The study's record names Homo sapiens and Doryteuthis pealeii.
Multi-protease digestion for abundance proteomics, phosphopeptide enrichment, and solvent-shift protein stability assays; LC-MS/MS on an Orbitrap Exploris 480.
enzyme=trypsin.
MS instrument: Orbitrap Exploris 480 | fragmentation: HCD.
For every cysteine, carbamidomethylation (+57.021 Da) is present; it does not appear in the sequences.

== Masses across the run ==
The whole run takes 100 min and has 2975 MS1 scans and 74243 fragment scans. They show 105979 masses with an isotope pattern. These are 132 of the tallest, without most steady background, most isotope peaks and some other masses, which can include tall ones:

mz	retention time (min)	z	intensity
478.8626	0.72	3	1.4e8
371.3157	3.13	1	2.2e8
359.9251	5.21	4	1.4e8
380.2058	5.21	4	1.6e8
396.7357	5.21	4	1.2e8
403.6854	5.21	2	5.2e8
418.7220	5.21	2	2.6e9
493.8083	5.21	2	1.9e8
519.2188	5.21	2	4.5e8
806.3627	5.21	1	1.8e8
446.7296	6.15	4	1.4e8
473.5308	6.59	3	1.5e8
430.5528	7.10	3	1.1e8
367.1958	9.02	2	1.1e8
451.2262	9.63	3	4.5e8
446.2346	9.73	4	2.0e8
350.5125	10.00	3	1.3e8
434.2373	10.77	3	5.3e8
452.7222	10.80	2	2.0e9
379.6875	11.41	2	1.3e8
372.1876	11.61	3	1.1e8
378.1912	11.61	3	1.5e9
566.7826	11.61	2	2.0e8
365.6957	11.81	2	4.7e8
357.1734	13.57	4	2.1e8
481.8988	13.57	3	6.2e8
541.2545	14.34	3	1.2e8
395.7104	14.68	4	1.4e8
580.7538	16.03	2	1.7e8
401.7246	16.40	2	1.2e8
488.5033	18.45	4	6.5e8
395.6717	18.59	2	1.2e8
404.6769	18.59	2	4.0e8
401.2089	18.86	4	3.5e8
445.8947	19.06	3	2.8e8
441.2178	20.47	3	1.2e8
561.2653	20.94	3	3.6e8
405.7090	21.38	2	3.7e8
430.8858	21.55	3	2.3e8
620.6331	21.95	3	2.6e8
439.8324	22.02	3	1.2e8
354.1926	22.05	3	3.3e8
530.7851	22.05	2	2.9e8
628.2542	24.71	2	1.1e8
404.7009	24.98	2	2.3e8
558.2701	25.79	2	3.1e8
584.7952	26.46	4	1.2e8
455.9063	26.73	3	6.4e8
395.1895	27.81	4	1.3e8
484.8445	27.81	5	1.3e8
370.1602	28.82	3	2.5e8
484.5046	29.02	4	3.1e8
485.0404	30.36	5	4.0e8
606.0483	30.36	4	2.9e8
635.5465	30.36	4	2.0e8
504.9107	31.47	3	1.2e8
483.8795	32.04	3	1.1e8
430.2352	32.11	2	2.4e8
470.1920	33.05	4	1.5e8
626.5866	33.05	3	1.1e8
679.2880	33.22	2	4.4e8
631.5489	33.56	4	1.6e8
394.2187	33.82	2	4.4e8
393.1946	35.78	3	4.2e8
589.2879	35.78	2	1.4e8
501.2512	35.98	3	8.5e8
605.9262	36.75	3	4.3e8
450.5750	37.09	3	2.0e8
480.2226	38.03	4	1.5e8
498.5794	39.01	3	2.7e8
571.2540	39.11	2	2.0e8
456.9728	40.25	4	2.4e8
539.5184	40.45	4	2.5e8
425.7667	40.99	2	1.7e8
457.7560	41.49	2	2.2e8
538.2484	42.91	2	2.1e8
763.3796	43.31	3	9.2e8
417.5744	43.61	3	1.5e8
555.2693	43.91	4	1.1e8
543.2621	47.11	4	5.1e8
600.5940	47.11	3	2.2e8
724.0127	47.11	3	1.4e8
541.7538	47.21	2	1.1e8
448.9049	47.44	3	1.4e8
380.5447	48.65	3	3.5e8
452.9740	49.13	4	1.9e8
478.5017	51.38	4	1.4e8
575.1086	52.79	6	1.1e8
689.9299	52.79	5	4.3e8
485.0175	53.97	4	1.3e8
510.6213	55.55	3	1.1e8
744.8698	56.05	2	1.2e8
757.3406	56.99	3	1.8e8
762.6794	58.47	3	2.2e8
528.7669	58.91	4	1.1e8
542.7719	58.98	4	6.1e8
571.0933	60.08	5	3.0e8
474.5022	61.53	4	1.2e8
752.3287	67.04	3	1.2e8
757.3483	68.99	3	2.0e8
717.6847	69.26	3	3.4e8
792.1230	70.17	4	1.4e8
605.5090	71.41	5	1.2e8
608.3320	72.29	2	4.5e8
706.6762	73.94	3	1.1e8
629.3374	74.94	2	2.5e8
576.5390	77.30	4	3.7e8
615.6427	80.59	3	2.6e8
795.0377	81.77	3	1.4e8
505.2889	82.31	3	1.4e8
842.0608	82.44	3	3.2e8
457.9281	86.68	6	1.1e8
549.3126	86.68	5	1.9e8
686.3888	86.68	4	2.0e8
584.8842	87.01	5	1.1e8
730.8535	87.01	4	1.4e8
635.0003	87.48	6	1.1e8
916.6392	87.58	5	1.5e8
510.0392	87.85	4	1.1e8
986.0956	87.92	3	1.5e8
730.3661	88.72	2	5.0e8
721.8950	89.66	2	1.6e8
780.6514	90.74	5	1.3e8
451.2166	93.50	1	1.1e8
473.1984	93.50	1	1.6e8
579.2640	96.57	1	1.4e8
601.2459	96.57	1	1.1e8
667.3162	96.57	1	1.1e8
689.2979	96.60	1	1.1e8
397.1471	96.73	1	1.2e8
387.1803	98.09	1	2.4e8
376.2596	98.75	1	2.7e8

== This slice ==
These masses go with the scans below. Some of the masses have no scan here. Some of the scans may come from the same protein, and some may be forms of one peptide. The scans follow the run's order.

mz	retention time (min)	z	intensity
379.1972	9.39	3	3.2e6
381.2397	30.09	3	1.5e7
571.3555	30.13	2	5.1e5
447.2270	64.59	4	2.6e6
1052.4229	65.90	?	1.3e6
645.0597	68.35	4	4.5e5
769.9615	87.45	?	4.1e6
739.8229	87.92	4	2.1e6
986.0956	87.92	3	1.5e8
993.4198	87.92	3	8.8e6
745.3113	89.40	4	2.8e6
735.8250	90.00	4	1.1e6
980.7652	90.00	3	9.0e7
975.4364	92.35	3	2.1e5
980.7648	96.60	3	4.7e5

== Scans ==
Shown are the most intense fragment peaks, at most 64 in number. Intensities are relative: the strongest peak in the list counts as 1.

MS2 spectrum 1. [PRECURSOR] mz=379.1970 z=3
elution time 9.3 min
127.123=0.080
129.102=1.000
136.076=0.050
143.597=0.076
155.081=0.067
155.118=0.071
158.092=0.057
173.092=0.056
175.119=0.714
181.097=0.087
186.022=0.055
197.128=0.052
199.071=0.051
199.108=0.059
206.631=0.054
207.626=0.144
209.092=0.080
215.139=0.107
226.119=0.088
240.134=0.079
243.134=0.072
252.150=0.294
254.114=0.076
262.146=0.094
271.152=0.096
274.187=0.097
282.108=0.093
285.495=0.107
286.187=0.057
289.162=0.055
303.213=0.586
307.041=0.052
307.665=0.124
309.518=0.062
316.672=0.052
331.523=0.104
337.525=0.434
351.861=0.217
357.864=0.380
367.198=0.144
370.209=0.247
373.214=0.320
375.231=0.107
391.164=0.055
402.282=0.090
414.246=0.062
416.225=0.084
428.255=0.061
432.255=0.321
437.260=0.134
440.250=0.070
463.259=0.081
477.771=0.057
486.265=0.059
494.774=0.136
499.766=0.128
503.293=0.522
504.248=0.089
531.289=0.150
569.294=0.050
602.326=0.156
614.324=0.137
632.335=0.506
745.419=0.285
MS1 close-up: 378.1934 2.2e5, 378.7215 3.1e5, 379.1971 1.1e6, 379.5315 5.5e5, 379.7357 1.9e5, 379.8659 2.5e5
Peptide candidates:
1) M[+15.9949]DKLEAEKR (0.99)
Interpreted peaks: 143.597 [y2-NH3^2+]; 158.092 [y1-NH3]; 175.119 [y1]; 199.071 [b2-CH4SO]; 207.626 [y3-H2O^2+]; 215.139 [LE-CO internal]; 243.134 [LE internal]; 252.150 [y4^2+]; 286.187 [y2-NH3]; 303.213 [y2]; 307.665 [y5-H2O^2+]; 316.672 [y5^2+]; 357.864 [precursor-CH4SO^3+]; 373.214 [y6^2+]; 391.164 [b3]; 414.246 [y3-H2O]; 428.255 [y7-H2O^2+]; 432.255 [y3]; 437.260 [y7^2+]; 440.250 [b4-CH4SO]; 486.265 [y4-NH3]; 494.774 [y8^2+]; 503.293 [y4]; 504.248 [b4]; 569.294 [b5-CH4SO]; 614.324 [y5-H2O]; 632.335 [y5]; 745.419 [y6]

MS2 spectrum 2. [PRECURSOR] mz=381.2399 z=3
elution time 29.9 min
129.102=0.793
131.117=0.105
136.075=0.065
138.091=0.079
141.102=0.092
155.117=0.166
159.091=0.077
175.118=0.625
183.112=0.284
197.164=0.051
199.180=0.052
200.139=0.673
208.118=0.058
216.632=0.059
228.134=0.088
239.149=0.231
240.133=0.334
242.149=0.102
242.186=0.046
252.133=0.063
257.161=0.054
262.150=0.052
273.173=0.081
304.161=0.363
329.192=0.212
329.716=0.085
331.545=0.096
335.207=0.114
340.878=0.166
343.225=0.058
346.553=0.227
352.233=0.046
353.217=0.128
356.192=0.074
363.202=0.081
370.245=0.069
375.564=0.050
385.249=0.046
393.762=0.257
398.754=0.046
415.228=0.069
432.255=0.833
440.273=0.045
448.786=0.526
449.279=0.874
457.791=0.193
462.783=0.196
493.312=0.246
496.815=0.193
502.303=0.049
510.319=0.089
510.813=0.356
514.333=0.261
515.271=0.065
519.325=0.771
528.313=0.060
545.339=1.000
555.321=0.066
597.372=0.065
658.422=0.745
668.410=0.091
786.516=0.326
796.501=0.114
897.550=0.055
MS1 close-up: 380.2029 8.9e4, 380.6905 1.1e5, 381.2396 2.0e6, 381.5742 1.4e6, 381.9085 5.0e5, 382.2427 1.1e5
Peptide candidates:
1) NLQKIIKER (0.99)
Interpreted peaks: 175.118 [y1]; 200.139 [a2]; 208.118 [y3-NH3^2+]; 216.632 [y3^2+]; 228.134 [b2]; 242.149 [LQ internal]; 242.186 [KI internal]; 257.161 [QK internal]; 273.173 [y4^2+]; 304.161 [y2]; 329.716 [y5^2+]; 343.225 [y8^3+]; 356.192 [b3]; 370.245 [LQK internal]; 375.564 [precursor-NH3^3+]; 385.249 [y6-NH3^2+]; 393.762 [y6^2+]; 415.228 [y3-NH3]; 432.255 [y3]; 448.786 [y7-H2O^2+]; 449.279 [y7-NH3^2+]; 457.791 [y7^2+]; 514.333 [y8^2+]; 528.313 [y4-NH3]; 545.339 [y4]; 597.372 [b5]; 658.422 [y5]; 786.516 [y6]; 897.550 [y7-NH3]

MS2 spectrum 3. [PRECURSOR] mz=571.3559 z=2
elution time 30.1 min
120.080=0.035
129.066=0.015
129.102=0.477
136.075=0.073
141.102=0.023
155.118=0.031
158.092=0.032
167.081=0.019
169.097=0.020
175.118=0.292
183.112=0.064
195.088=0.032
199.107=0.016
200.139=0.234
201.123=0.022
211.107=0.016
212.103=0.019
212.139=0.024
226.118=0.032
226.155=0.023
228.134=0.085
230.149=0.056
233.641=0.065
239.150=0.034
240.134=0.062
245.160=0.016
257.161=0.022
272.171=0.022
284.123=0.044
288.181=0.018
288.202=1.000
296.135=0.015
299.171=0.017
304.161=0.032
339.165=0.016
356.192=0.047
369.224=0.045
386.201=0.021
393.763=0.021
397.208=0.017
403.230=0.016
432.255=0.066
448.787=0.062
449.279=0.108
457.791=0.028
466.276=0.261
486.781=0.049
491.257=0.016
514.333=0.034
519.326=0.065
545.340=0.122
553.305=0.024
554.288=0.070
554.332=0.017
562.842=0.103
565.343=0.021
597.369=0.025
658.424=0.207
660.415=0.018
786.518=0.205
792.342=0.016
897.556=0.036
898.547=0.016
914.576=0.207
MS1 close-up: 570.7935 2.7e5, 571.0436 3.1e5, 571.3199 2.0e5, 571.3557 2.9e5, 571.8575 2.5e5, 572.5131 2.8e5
Same neutral mass as scan 2, in a different charge state and at about the same time. Shared peaks include scan 2's y2, y3, y4, y5, y6, y6^2+, y7^2+ and y8^2+.
Peptide candidates:
1) NLQKIIKER (0.99)
Interpreted peaks: 158.092 [y1-NH3]; 175.118 [y1]; 200.139 [a2]; 211.107 [b2-NH3]; 228.134 [b2]; 233.641 [b4-H2O^2+]; 257.161 [QK internal]; 304.161 [y2]; 339.165 [b3-NH3]; 356.192 [b3]; 393.763 [y6^2+]; 432.255 [y3]; 448.787 [y7-H2O^2+]; 449.279 [y7-NH3^2+]; 457.791 [y7^2+]; 466.276 [b4-H2O]; 514.333 [y8^2+]; 545.340 [y4]; 562.842 [precursor-NH3^2+]; 597.369 [b5]; 658.424 [y5]; 786.518 [y6]; 897.556 [y7-NH3]; 914.576 [y7]

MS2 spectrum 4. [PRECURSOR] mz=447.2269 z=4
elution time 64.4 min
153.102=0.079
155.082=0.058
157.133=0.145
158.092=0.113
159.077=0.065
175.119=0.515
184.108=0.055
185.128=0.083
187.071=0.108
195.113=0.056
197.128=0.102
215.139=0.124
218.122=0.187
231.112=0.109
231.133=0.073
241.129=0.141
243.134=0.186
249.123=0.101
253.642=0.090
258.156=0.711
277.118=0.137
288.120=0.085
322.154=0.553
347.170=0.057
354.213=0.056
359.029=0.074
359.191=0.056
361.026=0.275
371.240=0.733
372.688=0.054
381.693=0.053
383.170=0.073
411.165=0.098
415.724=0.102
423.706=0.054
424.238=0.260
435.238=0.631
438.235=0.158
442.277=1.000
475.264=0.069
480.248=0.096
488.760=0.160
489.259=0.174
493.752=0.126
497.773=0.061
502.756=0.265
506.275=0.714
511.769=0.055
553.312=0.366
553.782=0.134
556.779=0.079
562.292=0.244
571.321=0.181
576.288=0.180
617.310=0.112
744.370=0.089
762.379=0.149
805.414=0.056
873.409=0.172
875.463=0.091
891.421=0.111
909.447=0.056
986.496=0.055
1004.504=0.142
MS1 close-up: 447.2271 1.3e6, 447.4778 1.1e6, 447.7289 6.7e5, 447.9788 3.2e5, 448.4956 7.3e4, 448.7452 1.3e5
Peptide candidates:
1) LTGKDVNFEFPEFQL via the M+2 peak (0.30)
2) another sequence or form (0.70)
Interpreted peaks: 197.128 [b2-H2O]; 215.139 [b2]; 243.134 [y2-NH3]; 438.235 [b8^2+]; 493.752 [b9-H2O^2+]; 502.756 [b9^2+]; 576.288 [b10^2+]; 762.379 [y6-H2O]; 875.463 [b8]; 891.421 [y7-H2O]; 986.496 [b9-H2O]; 1004.504 [b9]

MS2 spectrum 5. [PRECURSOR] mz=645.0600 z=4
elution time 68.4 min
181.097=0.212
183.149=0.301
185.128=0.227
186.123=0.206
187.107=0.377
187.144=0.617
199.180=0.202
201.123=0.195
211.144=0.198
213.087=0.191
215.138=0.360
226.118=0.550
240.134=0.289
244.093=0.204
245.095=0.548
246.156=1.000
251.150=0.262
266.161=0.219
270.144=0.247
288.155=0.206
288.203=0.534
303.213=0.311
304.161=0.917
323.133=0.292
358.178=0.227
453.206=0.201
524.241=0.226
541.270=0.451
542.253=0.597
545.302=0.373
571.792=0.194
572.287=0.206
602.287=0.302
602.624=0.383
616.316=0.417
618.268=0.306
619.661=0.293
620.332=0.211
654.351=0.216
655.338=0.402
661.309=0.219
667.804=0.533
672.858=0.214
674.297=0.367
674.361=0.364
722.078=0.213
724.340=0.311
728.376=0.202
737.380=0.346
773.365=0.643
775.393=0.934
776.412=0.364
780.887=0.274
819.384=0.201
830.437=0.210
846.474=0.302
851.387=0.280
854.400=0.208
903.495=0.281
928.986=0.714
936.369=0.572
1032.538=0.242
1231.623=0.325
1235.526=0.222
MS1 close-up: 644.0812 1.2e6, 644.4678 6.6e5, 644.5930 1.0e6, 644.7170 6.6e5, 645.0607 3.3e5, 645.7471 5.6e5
Peptide candidates:
1) VKDTDDVPM[+15.9949]ILVGNKCDLEDER (0.90)
Interpreted peaks: 211.144 [b2-NH3]; 304.161 [y2]; 358.178 [PM[+15.9949]I internal]; 602.287 [y15^3+]; 602.624 [y15^3+ 13C]; 618.268 [y10^2+]; 661.309 [y5]; 667.804 [y11^2+]; 674.297 [b6]; 724.340 [y12^2+]; 773.365 [b7]; 780.887 [y13^2+]; 854.400 [y14^2+]; 936.369 [y7]; 1235.526 [y10]

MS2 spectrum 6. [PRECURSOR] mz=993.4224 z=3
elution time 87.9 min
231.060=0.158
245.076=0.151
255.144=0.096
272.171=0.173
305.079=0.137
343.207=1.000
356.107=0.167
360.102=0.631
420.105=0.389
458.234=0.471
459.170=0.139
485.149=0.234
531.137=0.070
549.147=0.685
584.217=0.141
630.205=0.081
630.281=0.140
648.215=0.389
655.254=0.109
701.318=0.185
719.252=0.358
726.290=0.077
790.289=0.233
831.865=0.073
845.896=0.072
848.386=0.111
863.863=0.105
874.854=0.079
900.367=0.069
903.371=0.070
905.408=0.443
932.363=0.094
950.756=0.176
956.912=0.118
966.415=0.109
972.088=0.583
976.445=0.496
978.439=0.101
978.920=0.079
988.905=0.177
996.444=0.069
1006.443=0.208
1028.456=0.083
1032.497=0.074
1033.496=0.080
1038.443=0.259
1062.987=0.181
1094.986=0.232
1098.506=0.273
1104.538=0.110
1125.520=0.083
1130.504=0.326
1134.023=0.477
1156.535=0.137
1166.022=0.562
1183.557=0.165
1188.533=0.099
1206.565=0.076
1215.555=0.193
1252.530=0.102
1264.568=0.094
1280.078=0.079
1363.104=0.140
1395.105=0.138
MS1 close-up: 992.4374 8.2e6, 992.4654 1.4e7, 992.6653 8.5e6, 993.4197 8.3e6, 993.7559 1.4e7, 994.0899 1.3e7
Peptide candidates:
1) MDDEVAALVIDNGS[+79.9663]GM[+15.9949]CKAGFAGDDAPR (0.70)
2) M[+15.9949]DDEVAALVIDNGS[+79.9663]GMCKAGFAGDDAPR (0.20)
The fragments leave the site open.
Interpreted peaks for the leading candidate: 255.144 [y2-NH3]; 272.171 [y2]; 343.207 [y3]; 360.102 [DDE internal]; 458.234 [y4]; 459.170 [DDEV internal]; 630.281 [y6]; 701.318 [y7]; 848.386 [y8]; 905.408 [y9]; 976.445 [y10]; 1104.538 [y11]; 1264.568 [y12]

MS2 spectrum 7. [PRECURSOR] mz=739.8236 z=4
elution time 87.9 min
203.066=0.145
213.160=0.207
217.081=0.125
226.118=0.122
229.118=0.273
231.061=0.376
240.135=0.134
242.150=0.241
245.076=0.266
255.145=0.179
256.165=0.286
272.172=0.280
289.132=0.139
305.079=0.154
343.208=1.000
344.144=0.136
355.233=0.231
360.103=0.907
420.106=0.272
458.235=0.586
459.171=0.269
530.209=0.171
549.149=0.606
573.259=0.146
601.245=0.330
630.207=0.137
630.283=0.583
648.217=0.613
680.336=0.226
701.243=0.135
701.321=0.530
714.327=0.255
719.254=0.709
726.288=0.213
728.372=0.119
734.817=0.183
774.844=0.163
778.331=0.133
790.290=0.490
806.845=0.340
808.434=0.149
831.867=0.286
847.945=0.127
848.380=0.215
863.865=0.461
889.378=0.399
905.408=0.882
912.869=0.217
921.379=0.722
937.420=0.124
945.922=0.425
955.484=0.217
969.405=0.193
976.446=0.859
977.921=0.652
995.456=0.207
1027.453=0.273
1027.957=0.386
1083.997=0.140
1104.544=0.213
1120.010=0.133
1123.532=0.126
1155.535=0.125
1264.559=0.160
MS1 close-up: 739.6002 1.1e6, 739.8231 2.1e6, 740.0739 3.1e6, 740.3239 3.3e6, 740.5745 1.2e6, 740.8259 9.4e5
Peptide candidates:
1) [+42.0106]-M[+15.9949]DDEVAALVIDNGSGM[+15.9949]CKAGFAGDDAPR (0.99)
Interpreted peaks: 203.066 [DD-CO internal]; 213.160 [LV internal]; 217.081 [DE-CO internal]; 229.118 [EV internal]; 231.061 [DD internal]; 242.150 [VAA internal]; 245.076 [DE internal]; 255.145 [y2-NH3]; 256.165 [AAL internal]; 272.172 [y2]; 289.132 [CK internal]; 305.079 [b2]; 343.208 [y3]; 344.144 [DEV internal]; 355.233 [VAAL internal]; 360.103 [DDE internal]; 420.106 [b3]; 458.235 [y4]; 459.171 [DDEV internal]; 549.149 [b4]; 573.259 [y5]; 630.207 [b5-H2O]; 630.283 [y6]; 648.217 [b5]; 701.243 [b6-H2O]; 701.321 [y7]; 719.254 [b6]; 726.288 [b7-CH4SO]; 734.817 [y14^2+]; 774.844 [y16-CH4SO^2+]; 778.331 [y15^2+]; 790.290 [b7]; 806.845 [y16^2+]; 831.867 [y17-CH4SO^2+]; 848.380 [y8]; 863.865 [y17^2+]; 889.378 [y18-CH4SO^2+]; 905.408 [y9]; 912.869 [y18-NH3^2+]; 921.379 [y18^2+]; 945.922 [y19-CH4SO^2+]; 969.405 [y19-NH3^2+]; 976.446 [y10]; 977.921 [y19^2+]; 995.456 [y20-CH4SO^2+]; 1027.453 [y20^2+]; 1027.957 [y20^2+ 13C]; 1083.997 [y21^2+]; 1104.544 [y11]

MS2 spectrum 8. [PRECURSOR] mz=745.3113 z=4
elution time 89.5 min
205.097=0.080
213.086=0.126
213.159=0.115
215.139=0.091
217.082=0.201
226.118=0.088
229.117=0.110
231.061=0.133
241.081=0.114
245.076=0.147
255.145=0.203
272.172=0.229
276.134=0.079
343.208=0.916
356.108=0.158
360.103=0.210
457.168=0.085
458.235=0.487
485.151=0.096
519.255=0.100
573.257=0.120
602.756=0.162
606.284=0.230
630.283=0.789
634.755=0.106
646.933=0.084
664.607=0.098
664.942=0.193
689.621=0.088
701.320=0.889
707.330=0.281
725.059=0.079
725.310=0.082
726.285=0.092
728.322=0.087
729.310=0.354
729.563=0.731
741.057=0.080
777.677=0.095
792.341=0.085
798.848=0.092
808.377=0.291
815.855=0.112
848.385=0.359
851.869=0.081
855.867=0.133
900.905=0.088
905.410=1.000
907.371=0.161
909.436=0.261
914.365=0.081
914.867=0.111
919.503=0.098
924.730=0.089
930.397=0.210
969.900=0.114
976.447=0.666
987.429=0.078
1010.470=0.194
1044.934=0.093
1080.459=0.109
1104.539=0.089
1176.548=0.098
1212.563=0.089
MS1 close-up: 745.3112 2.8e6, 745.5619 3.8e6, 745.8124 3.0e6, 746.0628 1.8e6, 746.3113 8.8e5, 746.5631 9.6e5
Relative to scan 7, this peptide measures about 21.95 Da heavier. Shared peaks include scan 7's y4, y5, y6, y7, y8, y9, y10 and y11.
Peptide candidates:
1) MDDEVAALVIDNGS[+79.9663]GM[+15.9949]CKAGFAGDDAPR (0.85)
2) M[+15.9949]DDEVAALVIDNGS[+79.9663]GMCKAGFAGDDAPR (0.05)
The fragments leave the site open.
Interpreted peaks for the leading candidate: 205.097 [GF internal]; 213.159 [LV internal]; 217.082 [DE-CO internal]; 229.117 [EV internal]; 231.061 [DD internal]; 245.076 [DE internal]; 255.145 [y2-NH3]; 272.172 [y2]; 276.134 [AGF internal]; 343.208 [y3]; 360.103 [DDE internal]; 458.235 [y4]; 573.257 [y5]; 630.283 [y6]; 701.320 [y7]; 729.310 [precursor-CH4SO^4+]; 729.563 [precursor-CH4SO^4+ 13C]; 741.057 [precursor-NH3^4+]; 848.385 [y8]; 905.410 [y9]; 976.447 [y10]; 1104.539 [y11]

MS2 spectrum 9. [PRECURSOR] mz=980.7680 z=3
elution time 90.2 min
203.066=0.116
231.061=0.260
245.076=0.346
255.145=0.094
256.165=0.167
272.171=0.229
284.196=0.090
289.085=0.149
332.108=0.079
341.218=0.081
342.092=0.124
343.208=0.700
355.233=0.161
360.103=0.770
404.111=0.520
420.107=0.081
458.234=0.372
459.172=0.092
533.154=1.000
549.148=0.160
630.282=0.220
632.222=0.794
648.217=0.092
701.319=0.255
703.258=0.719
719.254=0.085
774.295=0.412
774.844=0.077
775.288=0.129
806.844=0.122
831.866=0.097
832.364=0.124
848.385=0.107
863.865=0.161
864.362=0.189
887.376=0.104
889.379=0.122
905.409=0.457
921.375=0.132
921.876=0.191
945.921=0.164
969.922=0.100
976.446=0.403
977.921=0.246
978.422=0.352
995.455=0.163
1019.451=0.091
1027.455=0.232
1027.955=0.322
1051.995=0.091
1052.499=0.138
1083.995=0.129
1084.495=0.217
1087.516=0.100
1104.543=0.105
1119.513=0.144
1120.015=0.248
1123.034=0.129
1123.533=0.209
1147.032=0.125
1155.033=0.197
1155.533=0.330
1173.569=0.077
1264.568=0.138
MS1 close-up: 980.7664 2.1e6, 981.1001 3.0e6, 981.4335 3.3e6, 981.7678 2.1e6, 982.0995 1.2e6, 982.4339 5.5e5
Against scan 7, this peptide measures about 15.98 Da lighter. Shared peaks include that scan's y10, y11, y16^2+, y17^2+, y18^2+, y19^2+, y20^2+ and y21^2+. Moved by the same mass: that scan's b4 to 533.154, b5 to 632.222, b6 to 703.258, b7 to 774.295.
Peptide candidates:
1) [+42.0106]-MDDEVAALVIDNGSGM[+15.9949]CKAGFAGDDAPR (0.99)
Interpreted peaks: 203.066 [DD-CO internal]; 231.061 [DD internal]; 245.076 [DE internal]; 255.145 [y2-NH3]; 256.165 [AAL internal]; 272.171 [y2]; 284.196 [ALV internal]; 289.085 [b2]; 342.092 [DDE-H2O internal]; 343.208 [y3]; 355.233 [VAAL internal]; 360.103 [DDE internal]; 404.111 [b3]; 458.234 [y4]; 459.172 [DDEV internal]; 533.154 [b4]; 630.282 [y6]; 632.222 [b5]; 701.319 [y7]; 703.258 [b6]; 774.295 [b7]; 774.844 [y16-CH4SO^2+]; 806.844 [y16^2+]; 831.866 [y17-CH4SO^2+]; 832.364 [y17-CH4SO^2+ 13C]; 848.385 [y8]; 863.865 [y17^2+]; 864.362 [y17^2+ 13C]; 887.376 [b8]; 889.379 [y18-CH4SO^2+]; 905.409 [y9]; 921.375 [y18^2+]; 921.876 [y18^2+ 13C]; 945.921 [y19-CH4SO^2+]; 976.446 [y10]; 977.921 [y19^2+]; 978.422 [y19^2+ 13C]; 995.455 [y20-CH4SO^2+]; 1027.455 [y20^2+]; 1027.955 [y20^2+ 13C]; 1051.995 [y21-CH4SO^2+]; 1052.499 [y21-CH4SO^2+ 13C]; 1083.995 [y21^2+]; 1084.495 [y21^2+ 13C]; 1087.516 [y11-NH3]; 1104.543 [y11]; 1119.513 [y22^2+]; 1120.015 [y22^2+ 13C]; 1123.034 [y23-CH4SO^2+]; 1123.533 [y23-CH4SO^2+ 13C]; 1155.033 [y23^2+]; 1155.533 [y23^2+ 13C]; 1264.568 [y12]

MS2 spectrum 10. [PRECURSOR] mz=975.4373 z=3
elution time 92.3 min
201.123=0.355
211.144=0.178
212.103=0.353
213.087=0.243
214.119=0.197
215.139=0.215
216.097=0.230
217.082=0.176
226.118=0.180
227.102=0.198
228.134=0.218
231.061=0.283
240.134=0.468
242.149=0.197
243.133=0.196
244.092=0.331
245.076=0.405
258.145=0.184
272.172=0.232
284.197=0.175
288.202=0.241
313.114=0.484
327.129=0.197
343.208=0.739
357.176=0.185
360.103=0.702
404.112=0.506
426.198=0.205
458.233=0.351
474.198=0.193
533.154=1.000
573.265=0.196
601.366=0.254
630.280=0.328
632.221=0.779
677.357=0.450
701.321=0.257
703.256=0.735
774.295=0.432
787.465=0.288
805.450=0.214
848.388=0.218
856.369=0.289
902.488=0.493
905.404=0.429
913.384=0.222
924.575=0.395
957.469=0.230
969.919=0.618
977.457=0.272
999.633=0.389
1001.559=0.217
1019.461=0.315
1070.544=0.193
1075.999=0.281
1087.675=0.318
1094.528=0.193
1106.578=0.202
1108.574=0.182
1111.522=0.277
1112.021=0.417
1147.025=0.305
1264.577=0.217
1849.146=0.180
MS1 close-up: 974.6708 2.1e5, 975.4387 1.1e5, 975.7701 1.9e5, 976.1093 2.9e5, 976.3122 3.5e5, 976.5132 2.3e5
Against scan 9, this peptide measures about 15.99 Da lighter. Shared peaks include scan 9's y2, y3, y4, y6, y7, y8, y9 and y12. Moved by the same mass, divided by the ion's charge: scan 9's y18^2+ to 913.384, y19^2+ to 969.919, y20^2+ to 1019.461, y21^2+ to 1075.999, y22^2+ to 1111.522.
Peptide candidates:
1) [+42.0106]-MDDEVAALVIDNGSGMCKAGFAGDDAPR (0.99)
Interpreted peaks: 217.082 [DE-CO internal]; 231.061 [DD internal]; 242.149 [VAA internal]; 244.092 [AGD internal]; 245.076 [DE internal]; 272.172 [y2]; 284.197 [ALV internal]; 343.208 [y3]; 360.103 [DDE internal]; 404.112 [b3]; 458.233 [y4]; 533.154 [b4]; 573.265 [y5]; 630.280 [y6]; 632.221 [b5]; 701.321 [y7]; 703.256 [b6]; 774.295 [b7]; 848.388 [y8]; 905.404 [y9]; 913.384 [y18^2+]; 969.919 [y19^2+]; 1019.461 [y20^2+]; 1075.999 [y21^2+]; 1111.522 [y22^2+]; 1112.021 [y22^2+ 13C]; 1147.025 [y23^2+]; 1264.577 [y12]

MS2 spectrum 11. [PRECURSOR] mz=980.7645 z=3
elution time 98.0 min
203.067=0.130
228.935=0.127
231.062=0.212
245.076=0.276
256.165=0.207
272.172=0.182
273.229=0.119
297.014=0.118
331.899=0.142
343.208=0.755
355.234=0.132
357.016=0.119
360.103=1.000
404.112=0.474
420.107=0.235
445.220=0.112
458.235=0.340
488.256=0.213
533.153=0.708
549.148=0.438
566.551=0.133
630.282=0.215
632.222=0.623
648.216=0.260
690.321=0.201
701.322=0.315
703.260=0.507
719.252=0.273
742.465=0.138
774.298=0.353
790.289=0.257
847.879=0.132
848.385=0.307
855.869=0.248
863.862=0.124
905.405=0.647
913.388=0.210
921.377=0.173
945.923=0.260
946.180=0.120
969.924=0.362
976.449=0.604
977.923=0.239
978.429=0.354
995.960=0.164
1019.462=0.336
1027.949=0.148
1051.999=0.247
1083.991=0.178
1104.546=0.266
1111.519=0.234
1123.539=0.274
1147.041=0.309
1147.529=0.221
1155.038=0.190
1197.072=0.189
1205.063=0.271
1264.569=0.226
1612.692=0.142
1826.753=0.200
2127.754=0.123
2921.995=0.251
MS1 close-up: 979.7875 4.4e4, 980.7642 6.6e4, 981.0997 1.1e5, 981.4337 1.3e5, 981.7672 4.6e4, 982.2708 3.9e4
The same precursor as scan 9, but 8 min later. The peaks in common include that scan's y10, y11, y12, y17^2+, y18^2+, y19^2+, y21^2+ and y23^2+.
Peptide candidates:
1) [+42.0106]-MDDEVAALVIDNGSGM[+15.9949]CKAGFAGDDAPR (0.90)
2) [+42.0106]-M[+15.9949]DDEVAALVIDNGSGMCKAGFAGDDAPR (0.10)
The fragments leave the site open.
Interpreted peaks for the leading candidate: 203.067 [DD-CO internal]; 231.062 [DD internal]; 245.076 [DE internal]; 256.165 [AAL internal]; 272.172 [y2]; 343.208 [y3]; 355.234 [VAAL internal]; 360.103 [DDE internal]; 404.112 [b3]; 458.235 [y4]; 533.153 [b4]; 630.282 [y6]; 632.222 [b5]; 701.322 [y7]; 703.260 [b6]; 774.298 [b7]; 848.385 [y8]; 863.862 [y17^2+]; 905.405 [y9]; 921.377 [y18^2+]; 945.923 [y19-CH4SO^2+]; 976.449 [y10]; 977.923 [y19^2+]; 978.429 [y19^2+ 13C]; 1051.999 [y21-CH4SO^2+]; 1083.991 [y21^2+]; 1104.546 [y11]; 1155.038 [y23^2+]; 1264.569 [y12]; 1612.692 [y16]

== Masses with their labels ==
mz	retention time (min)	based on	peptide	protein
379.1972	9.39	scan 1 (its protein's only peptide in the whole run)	M[+15.9949]DKLEAEKR	CCDC6 (rests on one peptide)
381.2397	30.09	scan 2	NLQKIIKER	SPTAN1
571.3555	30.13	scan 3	NLQKIIKER	SPTAN1
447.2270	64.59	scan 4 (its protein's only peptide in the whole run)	LTGKDVNFEFPEFQL via the M+2 peak (only a guess)	RPS7, if the peptide is right (rests on one peptide)
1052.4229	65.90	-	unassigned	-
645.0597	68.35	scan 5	VKDTDDVPM[+15.9949]ILVGNKCDLEDER	RAP1B (or a close relative)
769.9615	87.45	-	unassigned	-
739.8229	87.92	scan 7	[+42.0106]-M[+15.9949]DDEVAALVIDNGSGM[+15.9949]CKAGFAGDDAPR	Beta actin (A4D0I0)
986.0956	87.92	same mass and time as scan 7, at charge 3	[+42.0106]-M[+15.9949]DDEVAALVIDNGSGM[+15.9949]CKAGFAGDDAPR	Beta actin (A4D0I0)
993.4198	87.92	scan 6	MDDEVAALVIDNGS[+79.9663]GM[+15.9949]CKAGFAGDDAPR (site uncertain)	Beta actin (A4D0I0)
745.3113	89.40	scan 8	MDDEVAALVIDNGS[+79.9663]GM[+15.9949]CKAGFAGDDAPR (site uncertain)	Beta actin (A4D0I0)
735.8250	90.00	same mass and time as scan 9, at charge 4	[+42.0106]-MDDEVAALVIDNGSGM[+15.9949]CKAGFAGDDAPR	Beta actin (A4D0I0)
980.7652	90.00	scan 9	[+42.0106]-MDDEVAALVIDNGSGM[+15.9949]CKAGFAGDDAPR	Beta actin (A4D0I0)
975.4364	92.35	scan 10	[+42.0106]-MDDEVAALVIDNGSGMCKAGFAGDDAPR	Beta actin (A4D0I0)
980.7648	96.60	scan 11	[+42.0106]-MDDEVAALVIDNGSGM[+15.9949]CKAGFAGDDAPR (site uncertain)	Beta actin (A4D0I0)